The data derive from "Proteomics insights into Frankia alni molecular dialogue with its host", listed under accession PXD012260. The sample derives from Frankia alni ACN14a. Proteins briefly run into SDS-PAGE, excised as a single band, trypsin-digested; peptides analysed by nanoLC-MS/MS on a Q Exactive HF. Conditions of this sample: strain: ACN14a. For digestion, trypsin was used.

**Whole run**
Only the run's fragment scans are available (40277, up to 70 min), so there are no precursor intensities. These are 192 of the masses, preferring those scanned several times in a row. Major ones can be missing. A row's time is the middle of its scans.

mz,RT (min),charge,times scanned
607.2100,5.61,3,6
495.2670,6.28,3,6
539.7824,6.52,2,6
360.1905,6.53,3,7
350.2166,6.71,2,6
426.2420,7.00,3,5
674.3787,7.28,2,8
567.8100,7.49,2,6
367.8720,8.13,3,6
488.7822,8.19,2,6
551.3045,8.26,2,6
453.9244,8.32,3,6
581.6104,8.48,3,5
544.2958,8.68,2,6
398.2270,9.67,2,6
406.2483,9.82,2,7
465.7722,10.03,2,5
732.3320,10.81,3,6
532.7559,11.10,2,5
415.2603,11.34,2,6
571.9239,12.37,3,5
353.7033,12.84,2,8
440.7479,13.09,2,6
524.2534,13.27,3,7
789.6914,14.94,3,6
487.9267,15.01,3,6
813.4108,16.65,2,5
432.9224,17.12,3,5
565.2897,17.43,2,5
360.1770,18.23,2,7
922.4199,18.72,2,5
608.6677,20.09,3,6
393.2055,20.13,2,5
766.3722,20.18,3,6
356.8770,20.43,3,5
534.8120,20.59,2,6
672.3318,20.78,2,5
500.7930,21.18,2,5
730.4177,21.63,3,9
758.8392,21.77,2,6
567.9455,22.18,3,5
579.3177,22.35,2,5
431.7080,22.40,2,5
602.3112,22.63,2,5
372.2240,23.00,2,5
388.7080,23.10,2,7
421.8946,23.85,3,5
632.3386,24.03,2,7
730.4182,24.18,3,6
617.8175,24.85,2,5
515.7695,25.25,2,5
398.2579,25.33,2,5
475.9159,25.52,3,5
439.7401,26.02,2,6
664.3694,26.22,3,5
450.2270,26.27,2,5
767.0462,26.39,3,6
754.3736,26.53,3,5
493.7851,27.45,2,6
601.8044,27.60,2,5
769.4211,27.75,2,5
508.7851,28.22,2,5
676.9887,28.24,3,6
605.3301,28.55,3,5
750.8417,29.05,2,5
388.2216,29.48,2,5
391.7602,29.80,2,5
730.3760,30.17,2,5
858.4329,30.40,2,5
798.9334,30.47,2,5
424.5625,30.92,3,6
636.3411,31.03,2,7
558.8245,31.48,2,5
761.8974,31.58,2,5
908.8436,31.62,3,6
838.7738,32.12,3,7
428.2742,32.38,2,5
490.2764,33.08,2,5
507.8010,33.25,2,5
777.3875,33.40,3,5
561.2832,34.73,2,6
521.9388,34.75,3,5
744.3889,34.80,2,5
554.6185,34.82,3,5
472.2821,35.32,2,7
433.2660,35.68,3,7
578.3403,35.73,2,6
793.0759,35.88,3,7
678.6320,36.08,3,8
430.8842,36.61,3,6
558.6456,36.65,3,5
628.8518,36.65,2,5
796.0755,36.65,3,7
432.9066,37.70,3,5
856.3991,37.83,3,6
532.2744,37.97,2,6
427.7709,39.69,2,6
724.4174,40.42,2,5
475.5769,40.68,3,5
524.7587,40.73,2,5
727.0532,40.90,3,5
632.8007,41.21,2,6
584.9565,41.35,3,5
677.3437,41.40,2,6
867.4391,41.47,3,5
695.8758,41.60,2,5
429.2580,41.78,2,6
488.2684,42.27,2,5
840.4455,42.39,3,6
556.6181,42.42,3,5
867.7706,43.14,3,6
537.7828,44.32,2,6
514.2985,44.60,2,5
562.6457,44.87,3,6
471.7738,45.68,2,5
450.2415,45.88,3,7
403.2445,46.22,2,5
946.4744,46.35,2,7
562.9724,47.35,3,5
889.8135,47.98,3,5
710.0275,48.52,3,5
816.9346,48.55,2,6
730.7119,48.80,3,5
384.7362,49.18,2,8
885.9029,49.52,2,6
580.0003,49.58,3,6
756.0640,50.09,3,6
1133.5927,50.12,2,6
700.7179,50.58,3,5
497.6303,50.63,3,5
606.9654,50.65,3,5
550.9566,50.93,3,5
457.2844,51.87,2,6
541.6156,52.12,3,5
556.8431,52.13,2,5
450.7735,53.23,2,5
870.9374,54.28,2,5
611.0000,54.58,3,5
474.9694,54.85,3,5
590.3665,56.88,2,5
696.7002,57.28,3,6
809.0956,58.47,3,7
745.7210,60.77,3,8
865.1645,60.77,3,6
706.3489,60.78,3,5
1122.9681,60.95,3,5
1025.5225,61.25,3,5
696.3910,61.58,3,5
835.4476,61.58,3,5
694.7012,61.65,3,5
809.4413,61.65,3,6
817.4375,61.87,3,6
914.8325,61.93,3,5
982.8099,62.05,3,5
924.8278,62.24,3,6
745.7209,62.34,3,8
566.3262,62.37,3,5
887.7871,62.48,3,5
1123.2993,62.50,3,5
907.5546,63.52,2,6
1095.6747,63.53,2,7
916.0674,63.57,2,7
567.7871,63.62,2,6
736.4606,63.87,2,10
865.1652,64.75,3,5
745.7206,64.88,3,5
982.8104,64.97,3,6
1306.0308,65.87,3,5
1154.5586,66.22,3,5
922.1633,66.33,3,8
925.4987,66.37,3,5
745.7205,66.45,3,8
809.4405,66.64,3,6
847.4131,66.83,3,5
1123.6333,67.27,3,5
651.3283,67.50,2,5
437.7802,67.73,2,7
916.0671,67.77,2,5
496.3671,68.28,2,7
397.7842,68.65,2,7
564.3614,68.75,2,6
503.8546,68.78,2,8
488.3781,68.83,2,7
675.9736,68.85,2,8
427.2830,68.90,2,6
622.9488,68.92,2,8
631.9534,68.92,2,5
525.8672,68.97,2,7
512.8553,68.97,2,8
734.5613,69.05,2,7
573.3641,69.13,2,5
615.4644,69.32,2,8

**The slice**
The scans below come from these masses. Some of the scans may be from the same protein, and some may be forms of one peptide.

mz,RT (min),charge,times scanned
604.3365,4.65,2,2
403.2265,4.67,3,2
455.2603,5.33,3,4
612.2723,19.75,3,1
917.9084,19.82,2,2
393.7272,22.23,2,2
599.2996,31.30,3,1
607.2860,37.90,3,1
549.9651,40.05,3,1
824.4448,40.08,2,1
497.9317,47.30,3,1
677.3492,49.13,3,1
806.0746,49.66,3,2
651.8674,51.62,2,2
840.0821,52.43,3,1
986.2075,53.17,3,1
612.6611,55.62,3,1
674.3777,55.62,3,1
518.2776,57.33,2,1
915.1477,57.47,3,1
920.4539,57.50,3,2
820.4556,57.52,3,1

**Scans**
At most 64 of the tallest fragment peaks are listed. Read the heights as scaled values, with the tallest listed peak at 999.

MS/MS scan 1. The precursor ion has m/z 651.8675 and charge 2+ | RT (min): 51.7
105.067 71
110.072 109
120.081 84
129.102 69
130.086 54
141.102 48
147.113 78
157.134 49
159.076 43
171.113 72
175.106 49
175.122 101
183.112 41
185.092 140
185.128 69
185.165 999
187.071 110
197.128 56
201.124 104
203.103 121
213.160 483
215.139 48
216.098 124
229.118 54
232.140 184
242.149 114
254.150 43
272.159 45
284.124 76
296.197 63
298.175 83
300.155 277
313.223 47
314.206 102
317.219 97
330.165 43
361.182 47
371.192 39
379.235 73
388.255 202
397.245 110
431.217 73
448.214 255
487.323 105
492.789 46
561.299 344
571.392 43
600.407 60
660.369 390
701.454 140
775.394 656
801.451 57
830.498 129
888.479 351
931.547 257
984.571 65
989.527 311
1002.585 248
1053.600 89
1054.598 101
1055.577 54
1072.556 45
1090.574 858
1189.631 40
Match: LVTTLDVLSEGR
Chance of being right: 0.99
Peak assignments:
159.076	internal EG-CO
175.106	internal TT-CO
175.122	y1
183.112	internal VT-H2O
185.092	internal TT-H2O
185.165	a2
187.071	internal EG
197.128	internal TL-H2O
201.124	internal VT
203.103	internal TT
213.160	b2
215.139	internal TL
229.118	internal LD
232.140	y2
296.197	b3-H2O
314.206	b3
330.165	internal TLD
361.182	y3
397.245	b4-H2O
431.217	internal TTLD
448.214	y4
561.299	y5
660.369	y6
775.394	y7
888.479	y8
989.527	y9
1072.556	y10-H2O
1090.574	y10

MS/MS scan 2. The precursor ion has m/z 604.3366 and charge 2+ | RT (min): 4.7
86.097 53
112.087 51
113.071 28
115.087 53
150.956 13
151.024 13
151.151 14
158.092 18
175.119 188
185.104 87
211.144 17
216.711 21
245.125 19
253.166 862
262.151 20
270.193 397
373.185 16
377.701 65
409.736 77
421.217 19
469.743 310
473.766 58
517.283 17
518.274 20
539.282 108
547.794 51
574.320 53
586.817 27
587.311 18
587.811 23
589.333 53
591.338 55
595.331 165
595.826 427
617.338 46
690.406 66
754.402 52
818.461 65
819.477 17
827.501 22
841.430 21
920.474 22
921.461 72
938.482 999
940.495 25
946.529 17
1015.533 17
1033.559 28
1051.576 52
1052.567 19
Match: IRPSHVQQSR
Chance of being right: 0.99
Peak assignments:
86.097	immonium L/I
112.087	immonium R-NH3
158.092	y1-NH3
175.119	y1
245.125	y2-NH3
253.166	b2-NH3
262.151	y2
270.193	b2
373.185	y3-NH3
377.701	y6++
409.736	b7++
421.217	y7++
469.743	y8++
473.766	b8++
517.283	b9++
518.274	y4
539.282	y9-NH3++
547.794	y9++
574.320	b5-NH3
591.338	b5
595.331	precursor-H2O++
595.826	precursor-NH3++
617.338	y5
690.406	b6
754.402	y6
818.461	b7
841.430	y7
920.474	y8-H2O
921.461	y8-NH3
938.482	y8
946.529	b8
1015.533	b9-H2O
1033.559	b9

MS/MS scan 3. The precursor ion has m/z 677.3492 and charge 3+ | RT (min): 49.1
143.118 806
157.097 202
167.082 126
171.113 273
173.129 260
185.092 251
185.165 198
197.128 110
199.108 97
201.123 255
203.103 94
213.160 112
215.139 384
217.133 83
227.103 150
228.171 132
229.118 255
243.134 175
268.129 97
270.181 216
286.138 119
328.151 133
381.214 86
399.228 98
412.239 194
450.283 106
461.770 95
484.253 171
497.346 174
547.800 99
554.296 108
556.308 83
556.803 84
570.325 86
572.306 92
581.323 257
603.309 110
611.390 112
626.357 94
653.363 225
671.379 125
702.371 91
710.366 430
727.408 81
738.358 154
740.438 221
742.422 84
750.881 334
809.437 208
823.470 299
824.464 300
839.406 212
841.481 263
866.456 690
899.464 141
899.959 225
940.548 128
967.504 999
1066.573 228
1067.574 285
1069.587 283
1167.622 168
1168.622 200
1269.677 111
Match: no reliable match

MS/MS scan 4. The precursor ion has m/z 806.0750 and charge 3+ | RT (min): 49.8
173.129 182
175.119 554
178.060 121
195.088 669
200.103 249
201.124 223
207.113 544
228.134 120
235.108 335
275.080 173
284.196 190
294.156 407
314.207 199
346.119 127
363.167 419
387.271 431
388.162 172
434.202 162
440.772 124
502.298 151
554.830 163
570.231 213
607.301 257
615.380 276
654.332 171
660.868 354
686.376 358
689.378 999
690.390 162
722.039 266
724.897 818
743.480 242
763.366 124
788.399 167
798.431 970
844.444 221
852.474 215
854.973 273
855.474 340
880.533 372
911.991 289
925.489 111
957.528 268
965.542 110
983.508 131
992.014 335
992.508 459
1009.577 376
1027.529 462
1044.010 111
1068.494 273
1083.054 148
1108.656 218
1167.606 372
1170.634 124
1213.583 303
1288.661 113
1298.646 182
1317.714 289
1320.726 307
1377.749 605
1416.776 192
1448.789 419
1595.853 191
Match: YAQAC[Carbamidomethyl]NLFAGPDVEHKLDVLR
Chance of being right: 0.99
Peak assignments:
175.119	y1
200.103	internal AQ
207.113	a2
228.134	internal NL
235.108	b2
275.080	internal C[Carbamidomethyl]N
346.119	internal AC[Carbamidomethyl]N
363.167	b3
387.271	y3
388.162	internal C[Carbamidomethyl]NL
434.202	b4
440.772	y7++
502.298	y4
554.830	y9++
615.380	y5
660.868	y11++
689.378	y12++
724.897	y13++
743.480	y6
798.431	y14++
854.973	y15++
855.474	y15++ iso1
880.533	y7
911.991	y16++
992.014	y17++
992.508	y17++ iso1
1009.577	y8
1027.529	y18++
1083.054	y19-NH3++
1108.656	y9
1320.726	y11
1377.749	y12
1448.789	y13
1595.853	y14

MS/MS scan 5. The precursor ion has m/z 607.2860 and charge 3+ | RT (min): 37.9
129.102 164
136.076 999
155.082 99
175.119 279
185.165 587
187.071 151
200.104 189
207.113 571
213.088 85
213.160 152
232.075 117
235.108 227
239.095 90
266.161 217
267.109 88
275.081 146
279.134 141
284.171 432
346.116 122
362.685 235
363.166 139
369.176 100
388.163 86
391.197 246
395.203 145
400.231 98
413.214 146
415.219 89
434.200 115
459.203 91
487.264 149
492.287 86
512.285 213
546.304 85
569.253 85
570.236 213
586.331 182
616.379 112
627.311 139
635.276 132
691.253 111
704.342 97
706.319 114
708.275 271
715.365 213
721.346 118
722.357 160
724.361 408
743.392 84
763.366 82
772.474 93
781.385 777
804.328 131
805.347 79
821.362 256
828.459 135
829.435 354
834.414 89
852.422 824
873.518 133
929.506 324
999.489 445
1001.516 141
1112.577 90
Against scan 4, the neutral mass is about 596.37 Da lighter. The peaks in common include that scan's b2, b3 and b4. Moved by the same mass, divided by the ion's charge: that scan's y7 to 284.171 (y2 here), y8 to 413.214 (y3 here), y9 to 512.285 (y4 here), y11 to 724.361 (y6 here), y11++ to 362.685 (y6++ here).
Match: YAQAC[Carbamidomethyl]NLFAGPDVEHK
Chance of being right: 0.99
Peak assignments:
129.102	y1-H2O
136.076	immonium Y
155.082	internal GP
200.104	internal AQ
207.113	y3++
213.088	internal PD
232.075	internal AC[Carbamidomethyl]
235.108	b2
266.161	y2-H2O
267.109	internal EH
275.081	internal C[Carbamidomethyl]N
284.171	y2
346.116	internal AC[Carbamidomethyl]N
362.685	y6++
363.166	b3
369.176	internal GPDV
388.163	internal C[Carbamidomethyl]NL
391.197	y7++
395.203	y3-H2O
413.214	y3
434.200	b4
459.203	internal AC[Carbamidomethyl]NL
512.285	y4
627.311	y5
691.253	b6-NH3
708.275	b6
724.361	y6
763.366	y7-H2O
781.385	y7
804.328	b7-NH3
821.362	b7
834.414	y8-H2O
852.422	y8
999.489	y9
1112.577	y10

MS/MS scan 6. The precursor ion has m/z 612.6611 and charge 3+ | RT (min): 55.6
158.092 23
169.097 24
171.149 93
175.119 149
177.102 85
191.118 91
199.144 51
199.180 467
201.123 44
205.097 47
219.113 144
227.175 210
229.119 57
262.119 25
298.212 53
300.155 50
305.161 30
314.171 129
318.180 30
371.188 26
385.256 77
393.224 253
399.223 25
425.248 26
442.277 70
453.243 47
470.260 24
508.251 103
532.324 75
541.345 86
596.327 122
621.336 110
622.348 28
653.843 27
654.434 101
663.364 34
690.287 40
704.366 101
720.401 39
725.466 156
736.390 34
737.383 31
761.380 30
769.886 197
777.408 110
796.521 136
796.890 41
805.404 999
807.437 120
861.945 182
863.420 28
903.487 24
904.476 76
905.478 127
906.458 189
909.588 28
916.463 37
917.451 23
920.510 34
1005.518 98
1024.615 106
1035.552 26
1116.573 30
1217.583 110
Match: LLAMTDRDISVLDAFR
Chance of being right: 0.99
Peak assignments:
158.092	y1-NH3
175.119	y1
191.118	internal AF-CO
199.180	a2
201.123	internal IS
219.113	internal AF
227.175	b2
229.119	internal DI
298.212	b3
300.155	internal LDA
305.161	y2-NH3
393.224	y3
399.223	internal VLDA
508.251	y4
596.327	y10++
621.336	y5
653.843	y11++
704.366	y12++
720.401	y6
761.380	y13-NH3++
769.886	y13++
796.890	y14-NH3++
805.404	y14++
807.437	y7
861.945	y15++
903.487	y8-NH3
916.463	b8
1035.552	y9
1116.573	b10
Probably mixed in: VVDLAAIVPAVR, charge 2, m/z 611.88; its peaks: b2 199.144, b3 314.171, y4 442.277, y5 541.345, y6 654.434, y7 725.466, y9 909.588, y10 1024.615

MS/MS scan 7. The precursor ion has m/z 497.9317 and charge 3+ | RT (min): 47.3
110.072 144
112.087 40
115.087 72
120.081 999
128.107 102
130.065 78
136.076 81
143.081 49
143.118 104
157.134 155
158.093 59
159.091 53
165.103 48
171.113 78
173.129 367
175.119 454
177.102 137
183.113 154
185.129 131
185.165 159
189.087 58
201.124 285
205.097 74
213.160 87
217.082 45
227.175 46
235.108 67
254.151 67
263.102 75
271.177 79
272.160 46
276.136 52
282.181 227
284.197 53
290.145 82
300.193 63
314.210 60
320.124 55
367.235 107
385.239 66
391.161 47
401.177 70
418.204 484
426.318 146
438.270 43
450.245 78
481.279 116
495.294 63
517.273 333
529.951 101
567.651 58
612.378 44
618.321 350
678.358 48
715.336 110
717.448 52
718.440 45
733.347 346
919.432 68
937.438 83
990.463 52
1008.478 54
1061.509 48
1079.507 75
Match: VTVIAAGFDTVQDR
Chance of being right: 0.99
Peak assignments:
112.087	immonium R-NH3
115.087	internal AA-CO
120.081	immonium F
143.081	internal AA
157.134	internal IA-CO
158.093	y1-NH3
173.129	a2
175.119	y1
177.102	internal GF-CO
183.113	b2-H2O
185.129	internal IA
185.165	internal VI-CO
189.087	internal DT-CO
201.124	b2
205.097	internal GF
213.160	internal VI
217.082	internal DT
235.108	internal FD-CO
263.102	internal FD
276.136	internal AGF
282.181	b3-H2O
284.197	internal VIA
290.145	y2
300.193	b3
314.210	internal TVI
320.124	internal GFD
391.161	internal AGFD
401.177	y3-NH3
418.204	y3
517.273	y4
612.378	b7
618.321	y5
715.336	y6-H2O
733.347	y6
919.432	y8-H2O
937.438	y8
990.463	y9-H2O
1008.478	y9
1061.509	y10-H2O
1079.507	y10

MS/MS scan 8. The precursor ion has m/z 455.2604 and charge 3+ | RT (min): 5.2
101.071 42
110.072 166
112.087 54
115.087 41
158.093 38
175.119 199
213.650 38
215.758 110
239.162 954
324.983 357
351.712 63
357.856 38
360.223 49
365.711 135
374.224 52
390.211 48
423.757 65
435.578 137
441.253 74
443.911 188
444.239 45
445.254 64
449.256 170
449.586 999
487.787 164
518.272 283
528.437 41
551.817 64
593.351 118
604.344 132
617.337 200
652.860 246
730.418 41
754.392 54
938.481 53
Compared with scan 2, this peptide measures about 156.10 Da heavier. Shared peaks include scan 2's y1, y4, y5, y6 and y8. Moved by the same mass, divided by the ion's charge: scan 2's b7++ to 487.787 (b8++ here), b8++ to 551.817 (b9++ here).
Match: RIRPSHVQQSR
Chance of being right: 0.99
Peak assignments:
101.071	immonium Q
110.072	immonium H
112.087	immonium R-NH3
158.093	y1-NH3
175.119	y1
213.650	b3++
365.711	b6-NH3++
374.224	b6++
390.211	y3
423.757	b7++
449.256	precursor-H2O+++
449.586	precursor-NH3+++
487.787	b8++
518.272	y4
551.817	b9++
593.351	b5-NH3
604.344	y10++
617.337	y5
730.418	b6-NH3
754.392	y6
938.481	y8

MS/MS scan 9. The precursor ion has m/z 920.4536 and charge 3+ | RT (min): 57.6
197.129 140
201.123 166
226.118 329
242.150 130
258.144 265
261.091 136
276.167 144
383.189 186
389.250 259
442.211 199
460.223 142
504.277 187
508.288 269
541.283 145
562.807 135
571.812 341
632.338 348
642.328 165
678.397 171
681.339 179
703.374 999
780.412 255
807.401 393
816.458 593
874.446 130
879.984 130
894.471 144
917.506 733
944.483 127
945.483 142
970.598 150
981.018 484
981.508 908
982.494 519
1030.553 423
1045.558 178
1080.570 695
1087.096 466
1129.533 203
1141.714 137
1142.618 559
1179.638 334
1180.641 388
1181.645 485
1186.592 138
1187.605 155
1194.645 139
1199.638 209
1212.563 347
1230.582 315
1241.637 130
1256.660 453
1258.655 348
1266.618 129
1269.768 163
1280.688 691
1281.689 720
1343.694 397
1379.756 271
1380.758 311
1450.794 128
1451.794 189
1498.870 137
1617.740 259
Match: MEIGLHVSDFTWSGGPQTLAQDLTR
Chance of being right: 0.99
Peak assignments:
226.118	internal PQ
261.091	b2
276.167	y2
389.250	y3
504.277	y4
562.807	y10-H2O++
571.812	y10++
632.338	y5
681.339	b6
703.374	y6
780.412	b7
807.401	y15-NH3++
816.458	y7
917.506	y8
1045.558	y9
1129.533	b10
1142.618	y10
1199.638	y11
1212.563	b11-H2O
1230.582	b11
1256.660	y12
1343.694	y13
1617.740	b15

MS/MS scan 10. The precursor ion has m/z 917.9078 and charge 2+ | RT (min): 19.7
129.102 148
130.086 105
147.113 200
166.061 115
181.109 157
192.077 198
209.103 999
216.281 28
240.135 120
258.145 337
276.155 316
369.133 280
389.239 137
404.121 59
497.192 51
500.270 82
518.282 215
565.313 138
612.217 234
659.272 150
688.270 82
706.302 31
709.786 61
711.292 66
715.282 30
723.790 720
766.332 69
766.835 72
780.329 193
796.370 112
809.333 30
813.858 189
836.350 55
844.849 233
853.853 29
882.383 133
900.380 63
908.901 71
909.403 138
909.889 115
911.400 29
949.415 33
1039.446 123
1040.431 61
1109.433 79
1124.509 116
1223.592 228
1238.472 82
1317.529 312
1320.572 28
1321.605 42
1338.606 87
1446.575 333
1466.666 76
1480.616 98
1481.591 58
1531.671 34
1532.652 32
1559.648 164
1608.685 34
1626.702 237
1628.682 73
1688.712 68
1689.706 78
Match: AHC[Carbamidomethyl]QDVGRDYDEIEK
Chance of being right: 0.99
Peak assignments:
129.102	y1-H2O
130.086	y1-NH3
147.113	y1
181.109	a2
209.103	b2
258.145	y2-H2O
276.155	y2
369.133	b3
389.239	y3
404.121	internal C[Carbamidomethyl]QD
497.192	b4
500.270	y4-H2O
518.282	y4
612.217	b5
659.272	b11++
711.292	b6
715.282	b12-NH3++
723.790	b12++
780.329	b13++
796.370	y6
813.858	y13++
836.350	b14-NH3++
844.849	b14++
882.383	y14++
908.901	precursor-H2O++
909.403	precursor-NH3++
911.400	y7
1039.446	b9
1124.509	y9
1223.592	y10
1317.529	b11
1321.605	y11-NH3
1338.606	y11
1446.575	b12
1466.666	y12
1559.648	b13
1608.685	y13-H2O
1626.702	y13
1688.712	b14
1689.706	b14 iso1

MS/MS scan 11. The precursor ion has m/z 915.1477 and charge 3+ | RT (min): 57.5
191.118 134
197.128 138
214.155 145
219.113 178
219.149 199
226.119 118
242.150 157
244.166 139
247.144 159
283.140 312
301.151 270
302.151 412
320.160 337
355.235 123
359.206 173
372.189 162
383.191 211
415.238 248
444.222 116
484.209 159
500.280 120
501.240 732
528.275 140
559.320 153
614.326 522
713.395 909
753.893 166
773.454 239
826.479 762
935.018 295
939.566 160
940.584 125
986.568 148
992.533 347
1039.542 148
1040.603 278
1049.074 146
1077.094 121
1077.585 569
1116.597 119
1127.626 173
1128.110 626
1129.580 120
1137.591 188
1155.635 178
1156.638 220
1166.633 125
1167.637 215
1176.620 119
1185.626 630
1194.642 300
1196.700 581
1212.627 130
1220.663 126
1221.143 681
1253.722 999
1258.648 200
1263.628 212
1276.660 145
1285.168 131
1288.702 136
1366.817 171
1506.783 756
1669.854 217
Match: ATQADTGIDTLRN[Deamidated]EVDTLIVIPNDR at M+2
Chance of being right: 0.90
Peak assignments:
283.140	b3-H2O
301.151	b3
372.189	b4
484.209	y4-NH3
501.240	y4
614.326	y5
713.395	y6
826.479	y7
935.018	y16++
939.566	y8
992.533	y17++
1040.603	y9
1049.074	y18++
1077.585	y19++
1128.110	y20++
1155.635	y10
1156.638	y10 iso1
1176.620	y21-H2O++
1185.626	y21++
1212.627	y22-NH3++
1221.143	y22++
1276.660	y23-NH3++
1285.168	y23++

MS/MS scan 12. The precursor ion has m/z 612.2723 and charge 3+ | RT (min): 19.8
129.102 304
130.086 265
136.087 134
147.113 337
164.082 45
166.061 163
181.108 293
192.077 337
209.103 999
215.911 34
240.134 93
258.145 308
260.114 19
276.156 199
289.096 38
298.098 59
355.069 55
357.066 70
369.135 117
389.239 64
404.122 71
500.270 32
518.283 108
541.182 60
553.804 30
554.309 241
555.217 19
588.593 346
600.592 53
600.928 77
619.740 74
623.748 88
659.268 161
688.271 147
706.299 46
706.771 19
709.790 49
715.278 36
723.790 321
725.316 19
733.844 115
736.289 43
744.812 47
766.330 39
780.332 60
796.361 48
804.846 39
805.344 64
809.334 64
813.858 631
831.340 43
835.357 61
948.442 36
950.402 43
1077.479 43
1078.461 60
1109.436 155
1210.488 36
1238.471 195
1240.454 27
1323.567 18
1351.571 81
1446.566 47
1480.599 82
Same neutral mass as scan 10, in a different charge state and at about the same time. Shared peaks include scan 10's b12, b12++, b13++, y1, y2, y3, y4 and y13++.
Match: AHC[Carbamidomethyl]QDVGRDYDEIEK
Chance of being right: 0.99
Peak assignments:
129.102	y1-H2O
130.086	y1-NH3
147.113	y1
181.108	a2
209.103	b2
258.145	y2-H2O
276.156	y2
289.096	internal C[Carbamidomethyl]Q
298.098	b5-NH3++
369.135	b3
389.239	y3
404.122	internal C[Carbamidomethyl]QD
500.270	y4-H2O
518.283	y4
541.182	internal HC[Carbamidomethyl]QD
588.593	y14+++
659.268	b11++
715.278	b12-NH3++
723.790	b12++
733.844	y12++
780.332	b13++
804.846	y13-H2O++
805.344	y13-NH3++
813.858	y13++
1446.566	b12

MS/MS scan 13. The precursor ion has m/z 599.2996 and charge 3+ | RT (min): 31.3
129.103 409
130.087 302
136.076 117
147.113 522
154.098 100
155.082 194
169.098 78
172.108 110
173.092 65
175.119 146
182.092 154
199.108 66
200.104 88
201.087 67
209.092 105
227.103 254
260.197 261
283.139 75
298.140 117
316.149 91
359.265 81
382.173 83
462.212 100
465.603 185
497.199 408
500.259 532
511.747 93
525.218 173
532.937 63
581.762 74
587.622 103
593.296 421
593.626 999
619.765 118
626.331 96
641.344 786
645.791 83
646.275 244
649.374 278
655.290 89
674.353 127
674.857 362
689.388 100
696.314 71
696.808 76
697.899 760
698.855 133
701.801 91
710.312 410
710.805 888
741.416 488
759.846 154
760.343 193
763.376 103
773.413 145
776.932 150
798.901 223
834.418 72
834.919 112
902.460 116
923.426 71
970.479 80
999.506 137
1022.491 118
Match: QAAEDHREEIEEVLK
Chance of being right: 0.99
Peak assignments:
129.103	y1-H2O
130.087	y1-NH3
147.113	y1
172.108	a2
173.092	internal AE-CO
182.092	b2-H2O
200.104	b2
201.087	internal AE
260.197	y2
359.265	y3
382.173	b4-H2O
497.199	b5-H2O
525.218	b9-NH3++
532.937	y13+++
581.762	b10-NH3++
593.296	precursor-H2O+++
593.626	precursor-NH3+++
641.344	y10++
645.791	b11-H2O++
646.275	b11-NH3++
698.855	y11++
710.312	b12-H2O++
710.805	b12-NH3++
759.846	b13-H2O++
760.343	b13-NH3++
763.376	y12++
798.901	y13++
834.418	y14++
834.919	y14++ iso1

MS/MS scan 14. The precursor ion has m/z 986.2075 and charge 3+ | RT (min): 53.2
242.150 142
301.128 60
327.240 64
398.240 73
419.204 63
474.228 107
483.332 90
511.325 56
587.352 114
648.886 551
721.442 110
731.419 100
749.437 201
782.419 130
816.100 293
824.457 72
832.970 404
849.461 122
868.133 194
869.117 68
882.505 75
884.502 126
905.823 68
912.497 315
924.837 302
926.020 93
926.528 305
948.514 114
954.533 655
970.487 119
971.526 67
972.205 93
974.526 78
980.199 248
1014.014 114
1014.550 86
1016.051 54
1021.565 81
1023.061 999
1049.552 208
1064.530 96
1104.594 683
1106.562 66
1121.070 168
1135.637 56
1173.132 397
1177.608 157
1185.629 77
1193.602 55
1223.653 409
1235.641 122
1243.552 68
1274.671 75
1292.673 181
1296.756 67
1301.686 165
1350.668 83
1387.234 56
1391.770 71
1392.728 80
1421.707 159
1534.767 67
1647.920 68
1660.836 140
Match: LAGLGVTHYHGSVPGVDTLRPLELLGER
Chance of being right: 0.99
Peak assignments:
242.150	b3
301.128	internal HY
483.332	a6
511.325	b6
587.352	y5
648.886	y11++
731.419	b8-H2O
749.437	b8
824.457	y15-NH3++
832.970	y15++
882.505	y16++
884.502	a9
905.823	y25+++
912.497	b9
924.837	y26+++
926.020	y17++
926.528	y8
948.514	y27+++
954.533	y18++
980.199	precursor-H2O+++
1014.550	y19-NH3++
1016.051	b20++
1021.565	a10
1023.061	y19++
1049.552	b10
1104.594	y20++
1106.562	b11
1173.132	y21++
1185.629	b23++
1193.602	b12
1223.653	y22++
1274.671	b13-H2O
1292.673	b13
1296.756	y11
1301.686	y24++
1391.770	b27++
1647.920	y15-NH3
1660.836	b17

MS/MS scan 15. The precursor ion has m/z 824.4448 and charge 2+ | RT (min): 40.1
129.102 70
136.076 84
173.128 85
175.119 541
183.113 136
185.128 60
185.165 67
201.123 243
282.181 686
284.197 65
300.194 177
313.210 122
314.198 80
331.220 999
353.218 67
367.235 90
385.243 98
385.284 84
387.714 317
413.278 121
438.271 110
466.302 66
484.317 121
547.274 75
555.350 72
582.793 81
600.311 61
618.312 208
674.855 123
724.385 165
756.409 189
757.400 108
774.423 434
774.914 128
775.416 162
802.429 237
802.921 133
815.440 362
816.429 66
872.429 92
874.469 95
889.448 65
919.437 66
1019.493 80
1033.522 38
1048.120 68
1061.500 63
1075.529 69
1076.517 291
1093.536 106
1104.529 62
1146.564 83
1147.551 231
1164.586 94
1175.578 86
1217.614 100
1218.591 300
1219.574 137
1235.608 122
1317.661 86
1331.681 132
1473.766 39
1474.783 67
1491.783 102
Compared with scan 7, the neutral mass is about 156.10 Da heavier. Shared peaks include scan 7's b2, b3 and y1. Shifted by that mass: scan 7's y5 to 774.423 (y6 here), y6 to 889.448 (y7 here), y8 to 1093.536 (y9 here), y9 to 1164.586 (y10 here), y10 to 1235.608 (y11 here).
Match: VTVIAAGFDTVQDRR
Chance of being right: 0.99
Peak assignments:
173.128	a2
175.119	y1
183.113	b2-H2O
185.128	internal IA
201.123	b2
282.181	b3-H2O
284.197	internal VIA
300.194	b3
313.210	y2-H2O
314.198	y2-NH3
331.220	y2
385.243	internal TVIA
385.284	a4
413.278	b4
466.302	b5-H2O
484.317	b5
547.274	y9++
555.350	b6
582.793	y10++
618.312	y11++
674.855	y12++
724.385	y13++
756.409	y6-H2O
757.400	y6-NH3
774.423	y6
774.914	y14++
775.416	y14++ iso1
815.440	precursor-H2O++
872.429	y7-NH3
874.469	b9
889.448	y7
1019.493	y8-NH3
1075.529	y9-H2O
1076.517	y9-NH3
1093.536	y9
1146.564	y10-H2O
1147.551	y10-NH3
1164.586	y10
1217.614	y11-H2O
1218.591	y11-NH3
1235.608	y11
1317.661	b13
1331.681	y12-NH3
1473.766	b14

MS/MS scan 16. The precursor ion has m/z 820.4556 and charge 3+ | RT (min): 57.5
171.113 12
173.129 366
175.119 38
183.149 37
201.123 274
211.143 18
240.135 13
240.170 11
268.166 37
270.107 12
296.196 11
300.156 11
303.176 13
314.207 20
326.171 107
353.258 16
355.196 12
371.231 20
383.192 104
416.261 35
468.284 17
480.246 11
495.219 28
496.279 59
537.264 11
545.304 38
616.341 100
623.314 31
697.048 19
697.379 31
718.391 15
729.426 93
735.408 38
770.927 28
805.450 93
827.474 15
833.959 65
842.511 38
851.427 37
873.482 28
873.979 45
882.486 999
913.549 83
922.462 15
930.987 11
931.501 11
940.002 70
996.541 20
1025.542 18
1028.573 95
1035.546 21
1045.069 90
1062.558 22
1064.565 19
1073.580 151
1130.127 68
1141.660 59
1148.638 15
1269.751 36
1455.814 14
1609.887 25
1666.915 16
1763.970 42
Match: TVIGPLDPGPGGEKIDALLAEIQR
Chance of being right: 0.99
Peak assignments:
171.113	internal IG
173.129	a2
175.119	y1
183.149	internal PL-CO
201.123	b2
211.143	internal PL
268.166	internal IGP
270.107	internal DPG
296.196	b3-H2O
300.156	internal IDA
303.176	y2
314.207	b3
326.171	internal PLD
371.231	b4
383.192	internal GPLD
416.261	y3
468.284	b5
480.246	internal PLDPG
495.219	internal PGPGGE
545.304	y4
616.341	y5
729.426	y6
805.450	y15++
833.959	y16++
842.511	y7
873.482	y17-H2O++
873.979	y17-NH3++
882.486	y17++
913.549	y8
930.987	y18-H2O++
940.002	y18++
996.541	y19++
1028.573	y9
1045.069	y20++
1064.565	y21-H2O++
1073.580	y21++
1130.127	y22++
1141.660	y10
1269.751	y11
1455.814	y13
1609.887	y15
1666.915	y16
1763.970	y17

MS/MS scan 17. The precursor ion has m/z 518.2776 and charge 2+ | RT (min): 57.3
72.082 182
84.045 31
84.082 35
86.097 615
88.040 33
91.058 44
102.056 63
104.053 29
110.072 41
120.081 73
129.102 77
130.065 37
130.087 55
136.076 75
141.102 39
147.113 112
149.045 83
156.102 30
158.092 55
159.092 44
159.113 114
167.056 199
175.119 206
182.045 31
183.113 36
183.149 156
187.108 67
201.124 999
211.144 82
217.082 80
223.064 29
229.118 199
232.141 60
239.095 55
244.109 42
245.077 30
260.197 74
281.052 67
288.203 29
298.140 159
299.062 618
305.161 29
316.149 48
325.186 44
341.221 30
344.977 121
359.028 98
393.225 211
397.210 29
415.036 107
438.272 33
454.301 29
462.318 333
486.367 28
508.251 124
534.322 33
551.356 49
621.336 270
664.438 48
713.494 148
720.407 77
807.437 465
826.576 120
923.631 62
Relative to scan 6, the neutral mass is about 800.42 Da lighter. The peaks in common include that scan's y1, y3, y4, y5, y6 and y7. Moved by the same mass: that scan's b10 to 316.149 (b3 here).
Match: DISVLDAFR
Chance of being right: 0.99
Peak assignments:
72.082	immonium V
86.097	immonium L/I
88.040	a1
120.081	immonium F
158.092	y1-NH3
159.113	internal SV-CO
175.119	y1
187.108	internal SV
201.124	a2
229.118	b2
298.140	b3-H2O
305.161	y2-NH3
316.149	b3
393.225	y3
397.210	b4-H2O
508.251	y4
621.336	y5
720.407	y6
807.437	y7
Probably mixed in: IPLNLLLLK, charge 2, m/z 518.86; its peaks: y1 147.113, b2 211.144, y2 260.197, b4 438.272, y4 486.367, b5 551.356, b6 664.438, y6 713.494, y7 826.576, y8 923.631

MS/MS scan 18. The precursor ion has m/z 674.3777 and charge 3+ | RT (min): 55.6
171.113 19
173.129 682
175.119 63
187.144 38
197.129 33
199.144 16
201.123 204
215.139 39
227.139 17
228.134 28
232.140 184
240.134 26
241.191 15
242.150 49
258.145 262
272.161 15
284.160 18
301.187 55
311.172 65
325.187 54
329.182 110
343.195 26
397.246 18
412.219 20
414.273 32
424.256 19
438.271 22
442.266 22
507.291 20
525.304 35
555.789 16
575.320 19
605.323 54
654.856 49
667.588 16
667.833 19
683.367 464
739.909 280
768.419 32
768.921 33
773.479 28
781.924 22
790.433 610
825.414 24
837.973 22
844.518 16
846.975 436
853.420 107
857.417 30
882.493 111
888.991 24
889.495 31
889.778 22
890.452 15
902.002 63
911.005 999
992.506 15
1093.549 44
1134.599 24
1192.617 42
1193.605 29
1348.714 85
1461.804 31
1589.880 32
Match: SLGALTIGVVTRPFTFEGR
Chance of being right: 0.99
Peak assignments:
171.113	internal LG
173.129	a2
175.119	y1
187.144	internal LT-CO
197.129	internal LT-H2O
199.144	internal VV
201.123	b2
215.139	internal LT
232.140	y2
240.134	b3-H2O
242.150	internal LGA
258.145	b3
272.161	internal TIG
301.187	a4
311.172	b4-H2O
329.182	b4
343.195	internal GALT
414.273	a5
424.256	b5-H2O
442.266	b5
525.304	b6-H2O
555.789	y9++
605.323	y10++
654.856	y11++
683.367	y12++
739.909	y13++
781.924	y14-NH3++
790.433	y14++
837.973	y15-H2O++
846.975	y15++
853.420	y7
882.493	y16++
902.002	y17-H2O++
911.005	y17++
1093.549	y9-NH3
1192.617	y10-NH3

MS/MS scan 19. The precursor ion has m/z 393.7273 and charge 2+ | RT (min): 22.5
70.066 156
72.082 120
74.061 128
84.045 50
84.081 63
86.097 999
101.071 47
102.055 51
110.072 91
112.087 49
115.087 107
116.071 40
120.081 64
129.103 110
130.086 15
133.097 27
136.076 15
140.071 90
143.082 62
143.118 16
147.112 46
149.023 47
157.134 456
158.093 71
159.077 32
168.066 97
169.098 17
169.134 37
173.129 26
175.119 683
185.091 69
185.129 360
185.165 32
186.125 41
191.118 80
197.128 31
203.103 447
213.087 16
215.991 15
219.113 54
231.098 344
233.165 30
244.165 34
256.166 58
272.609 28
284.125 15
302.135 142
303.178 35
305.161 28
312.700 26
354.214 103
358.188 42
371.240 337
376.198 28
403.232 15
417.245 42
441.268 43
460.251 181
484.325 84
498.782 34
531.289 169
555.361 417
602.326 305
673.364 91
Match: LAAAGLDR
Chance of being right: 0.90
Peak assignments:
86.097	immonium L/I
112.087	immonium R-NH3
115.087	internal AA-CO
143.082	internal AA
157.134	a2
158.093	y1-NH3
175.119	y1
185.129	b2
256.166	b3
403.232	y3
460.251	y4
531.289	y5
602.326	y6
673.364	y7

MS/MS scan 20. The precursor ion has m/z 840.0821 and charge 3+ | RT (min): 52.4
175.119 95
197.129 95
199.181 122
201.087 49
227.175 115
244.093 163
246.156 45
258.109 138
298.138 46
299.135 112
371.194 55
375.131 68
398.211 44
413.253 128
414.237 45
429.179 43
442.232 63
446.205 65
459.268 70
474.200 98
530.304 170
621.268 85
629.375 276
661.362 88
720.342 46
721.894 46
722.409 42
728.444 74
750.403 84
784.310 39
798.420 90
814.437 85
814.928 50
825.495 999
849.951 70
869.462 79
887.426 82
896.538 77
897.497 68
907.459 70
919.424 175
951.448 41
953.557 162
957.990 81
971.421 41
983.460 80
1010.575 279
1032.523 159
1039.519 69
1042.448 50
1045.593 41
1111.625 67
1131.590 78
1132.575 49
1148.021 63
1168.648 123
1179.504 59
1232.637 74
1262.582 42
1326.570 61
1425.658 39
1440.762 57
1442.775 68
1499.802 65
Match: GADMVFVTAGEGGGTGTGGAPVVANVAR
Chance of being right: 0.99
Peak assignments:
175.119	y1
197.129	internal PV
244.093	b3
246.156	y2
375.131	b4
413.253	y8++
446.205	a5
459.268	y4
474.200	b5
530.304	y5
621.268	b6
629.375	y6
720.342	b7
728.444	y7
825.495	y8
896.538	y9
953.557	y10
1010.575	y11
1111.625	y12
1168.648	y13
1440.762	y17
Probably mixed in: GAELAYTDAGAGPLTVYAHGLTQSR, charge 3, m/z 840.42; its peaks: b3 258.109, b4 371.194, b5 442.232, y6 661.362, y7 798.420, y8 869.462, y9 1032.523, y10 1131.590, y11 1232.637, y13 1442.775, y14 1499.802

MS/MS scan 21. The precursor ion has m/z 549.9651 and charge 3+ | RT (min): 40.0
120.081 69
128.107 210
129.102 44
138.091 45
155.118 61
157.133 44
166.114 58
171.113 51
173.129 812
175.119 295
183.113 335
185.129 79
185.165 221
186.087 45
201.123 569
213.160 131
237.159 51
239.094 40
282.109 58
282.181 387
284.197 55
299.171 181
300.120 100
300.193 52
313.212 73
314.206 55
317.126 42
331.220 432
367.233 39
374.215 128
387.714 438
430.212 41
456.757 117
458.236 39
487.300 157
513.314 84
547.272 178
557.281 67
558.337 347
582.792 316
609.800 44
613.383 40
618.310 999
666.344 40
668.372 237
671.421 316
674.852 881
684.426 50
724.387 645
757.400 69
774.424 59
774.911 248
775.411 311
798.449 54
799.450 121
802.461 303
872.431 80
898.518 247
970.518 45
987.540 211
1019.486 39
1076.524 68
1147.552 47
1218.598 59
Same neutral mass as scan 15, in a different charge state and at about the same time. Shared peaks include scan 15's y2, y6, y9++, y10++, y11++, y12++, y13++ and y14++.
Match: VTVIAAGFDTVQDRR
Chance of being right: 0.99
Peak assignments:
120.081	immonium F
157.133	internal IA-CO
166.114	y2++
173.129	a2
175.119	y1
183.113	b2-H2O
185.129	internal IA
185.165	internal VI-CO
201.123	b2
213.160	internal VI
282.181	b3-H2O
284.197	internal VIA
300.193	b3
313.212	y2-H2O
314.206	internal TVI
331.220	y2
387.714	y6++
547.272	y9++
557.281	y4-NH3
582.792	y10++
609.800	y11-NH3++
618.310	y11++
666.344	y12-NH3++
674.852	y12++
724.387	y13++
757.400	y6-NH3
774.424	y6
774.911	y14++
775.411	y14++ iso1
1019.486	y8-NH3
1147.552	y10-NH3
1218.598	y11-NH3

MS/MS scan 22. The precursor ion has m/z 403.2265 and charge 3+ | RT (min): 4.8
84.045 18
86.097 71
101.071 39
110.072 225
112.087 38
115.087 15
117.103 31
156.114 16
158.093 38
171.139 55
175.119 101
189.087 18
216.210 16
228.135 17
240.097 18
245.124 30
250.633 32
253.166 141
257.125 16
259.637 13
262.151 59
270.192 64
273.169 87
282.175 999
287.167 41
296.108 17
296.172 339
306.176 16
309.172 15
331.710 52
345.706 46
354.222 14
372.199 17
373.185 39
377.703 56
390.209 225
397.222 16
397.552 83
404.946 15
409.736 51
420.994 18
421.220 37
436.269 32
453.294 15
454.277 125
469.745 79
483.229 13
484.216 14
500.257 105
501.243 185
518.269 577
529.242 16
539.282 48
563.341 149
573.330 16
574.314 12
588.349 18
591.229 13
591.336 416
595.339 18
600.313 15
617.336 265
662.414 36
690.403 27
Same neutral mass as scan 2, in a different charge state and at about the same time. The peaks in common include scan 2's b7++, y1, y2, y4, y5, y6++, y7++ and y8++.
Match: IRPSHVQQSR
Chance of being right: 0.99
Peak assignments:
84.045	immonium Q-NH3
86.097	immonium L/I
101.071	immonium Q
110.072	immonium H
112.087	immonium R-NH3
158.093	y1-NH3
175.119	y1
228.135	internal VQ
245.124	y2-NH3
250.633	y4-H2O++
253.166	b2-NH3
257.125	internal QQ
259.637	y4++
262.151	y2
270.192	b2
287.167	b5-H2O++
296.172	b5++
309.172	y5++
345.706	b6++
372.199	y3-H2O
373.185	y3-NH3
377.703	y6++
390.209	y3
397.222	precursor-H2O+++
397.552	precursor-NH3+++
409.736	b7++
421.220	y7++
436.269	b4-H2O
454.277	b4
469.745	y8++
500.257	y4-H2O
501.243	y4-NH3
518.269	y4
539.282	y9-NH3++
563.341	a5
573.330	b5-H2O
574.314	b5-NH3
591.336	b5
600.313	y5-NH3
617.336	y5
662.414	a6
690.403	b6

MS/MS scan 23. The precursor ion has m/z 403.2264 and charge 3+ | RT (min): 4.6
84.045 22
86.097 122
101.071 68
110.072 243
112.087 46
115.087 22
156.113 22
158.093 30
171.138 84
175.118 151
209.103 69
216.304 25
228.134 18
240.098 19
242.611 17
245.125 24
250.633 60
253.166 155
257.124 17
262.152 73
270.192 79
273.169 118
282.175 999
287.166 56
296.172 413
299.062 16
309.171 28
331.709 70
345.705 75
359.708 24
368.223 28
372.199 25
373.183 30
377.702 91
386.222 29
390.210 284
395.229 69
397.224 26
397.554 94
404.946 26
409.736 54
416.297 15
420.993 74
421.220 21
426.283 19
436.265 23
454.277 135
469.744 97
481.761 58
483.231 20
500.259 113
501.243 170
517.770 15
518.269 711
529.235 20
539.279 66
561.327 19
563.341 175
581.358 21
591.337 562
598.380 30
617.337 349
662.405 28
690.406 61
The same precursor as scan 22 and at about the same time. Shared peaks include scan 22's y2, y3, y4, y5, y5++, y6++, y7++ and y8++.
Match: IRPSHVQQSR
Chance of being right: 0.99
Peak assignments:
84.045	immonium Q-NH3
86.097	immonium L/I
101.071	immonium Q
110.072	immonium H
112.087	immonium R-NH3
158.093	y1-NH3
175.118	y1
228.134	internal VQ
245.125	y2-NH3
250.633	y4-H2O++
253.166	b2-NH3
257.124	internal QQ
262.152	y2
270.192	b2
287.166	b5-H2O++
296.172	b5++
309.171	y5++
345.705	b6++
372.199	y3-H2O
373.183	y3-NH3
377.702	y6++
390.210	y3
397.224	precursor-H2O+++
397.554	precursor-NH3+++
409.736	b7++
421.220	y7++
426.283	a4
436.265	b4-H2O
454.277	b4
469.744	y8++
500.259	y4-H2O
501.243	y4-NH3
518.269	y4
539.279	y9-NH3++
563.341	a5
591.337	b5
617.337	y5
662.405	a6
690.406	b6

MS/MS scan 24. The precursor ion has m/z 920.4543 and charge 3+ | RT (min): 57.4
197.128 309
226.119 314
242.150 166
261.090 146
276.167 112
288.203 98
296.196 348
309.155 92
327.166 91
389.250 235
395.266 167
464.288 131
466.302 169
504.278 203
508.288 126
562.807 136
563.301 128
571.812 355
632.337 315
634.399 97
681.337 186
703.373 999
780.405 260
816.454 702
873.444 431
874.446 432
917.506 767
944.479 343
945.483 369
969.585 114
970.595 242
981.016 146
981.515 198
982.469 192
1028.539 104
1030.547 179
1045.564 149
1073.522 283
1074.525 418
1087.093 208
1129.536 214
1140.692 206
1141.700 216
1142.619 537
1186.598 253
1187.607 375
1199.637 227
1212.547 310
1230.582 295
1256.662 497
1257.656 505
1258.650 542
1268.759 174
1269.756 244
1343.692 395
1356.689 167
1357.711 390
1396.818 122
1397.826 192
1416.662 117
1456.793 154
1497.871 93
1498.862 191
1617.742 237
Same precursor as scan 9 and at about the same time. Shared peaks include that scan's y7, y8, y9, y10, y10++, y11, y12 and y13.
Match: MEIGLHVSDFTWSGGPQTLAQDLTR
Chance of being right: 0.99
Peak assignments:
226.119	internal PQ
261.090	b2
276.167	y2
309.155	internal PQT-H2O
327.166	internal PQT
389.250	y3
504.278	y4
562.807	y10-H2O++
563.301	y10-NH3++
571.812	y10++
632.337	y5
681.337	b6
703.373	y6
780.405	b7
816.454	y7
917.506	y8
982.469	b9
1028.539	y9-NH3
1045.564	y9
1129.536	b10
1142.619	y10
1199.637	y11
1230.582	b11
1256.662	y12
1257.656	y12 iso1
1258.650	y12 iso2
1343.692	y13
1416.662	b12
1617.742	b15

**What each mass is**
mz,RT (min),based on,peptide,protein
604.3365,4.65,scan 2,IRPSHVQQSR,ftsZ
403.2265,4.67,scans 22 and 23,IRPSHVQQSR,ftsZ
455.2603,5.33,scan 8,RIRPSHVQQSR,ftsZ
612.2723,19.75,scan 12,AHC[Carbamidomethyl]QDVGRDYDEIEK,Monooxygenase (Q0RK79)
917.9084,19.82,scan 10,AHC[Carbamidomethyl]QDVGRDYDEIEK,Monooxygenase (Q0RK79)
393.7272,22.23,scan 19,LAAAGLDR,Uncharacterized protein (Q0RQQ1)
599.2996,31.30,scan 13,QAAEDHREEIEEVLK,ftsZ
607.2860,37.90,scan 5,YAQAC[Carbamidomethyl]NLFAGPDVEHK,Monooxygenase (Q0RK79)
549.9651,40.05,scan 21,VTVIAAGFDTVQDRR,ftsZ
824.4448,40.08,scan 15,VTVIAAGFDTVQDRR,ftsZ
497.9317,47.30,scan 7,VTVIAAGFDTVQDR,ftsZ
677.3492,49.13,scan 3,unknown,-
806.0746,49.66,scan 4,YAQAC[Carbamidomethyl]NLFAGPDVEHKLDVLR,Monooxygenase (Q0RK79)
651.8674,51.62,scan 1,LVTTLDVLSEGR,Monooxygenase (Q0RK79)
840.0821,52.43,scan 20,GADMVFVTAGEGGGTGTGGAPVVANVAR,ftsZ
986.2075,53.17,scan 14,LAGLGVTHYHGSVPGVDTLRPLELLGER,Monooxygenase (Q0RK79)
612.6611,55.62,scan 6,LLAMTDRDISVLDAFR,ftsZ
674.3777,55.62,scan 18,SLGALTIGVVTRPFTFEGR,ftsZ
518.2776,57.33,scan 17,DISVLDAFR,ftsZ
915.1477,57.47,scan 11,ATQADTGIDTLRN[Deamidated]EVDTLIVIPNDR at M+2,ftsZ
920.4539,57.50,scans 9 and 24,MEIGLHVSDFTWSGGPQTLAQDLTR,Monooxygenase (Q0RK79)
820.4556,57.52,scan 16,TVIGPLDPGPGGEKIDALLAEIQR,Monooxygenase (Q0RK79)

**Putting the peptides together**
- Scans 1, 4, 5, 9, 10, 12, 14, 16 and 24: 7 peptides of Monooxygenase (FRAAL3435, Q0RK79). These scans cover residues 1-25, 94-105 and 195-282 of its 290 residues.
- Scans 2, 6, 7, 8, 11, 13, 15, 17, 18, 20, 21, 22 and 23: 10 peptides of Cell division protein FtsZ (ftsZ, Q0RNN7). These scans cover residues 117-178, 181-221 and 345-369 of its 544 residues.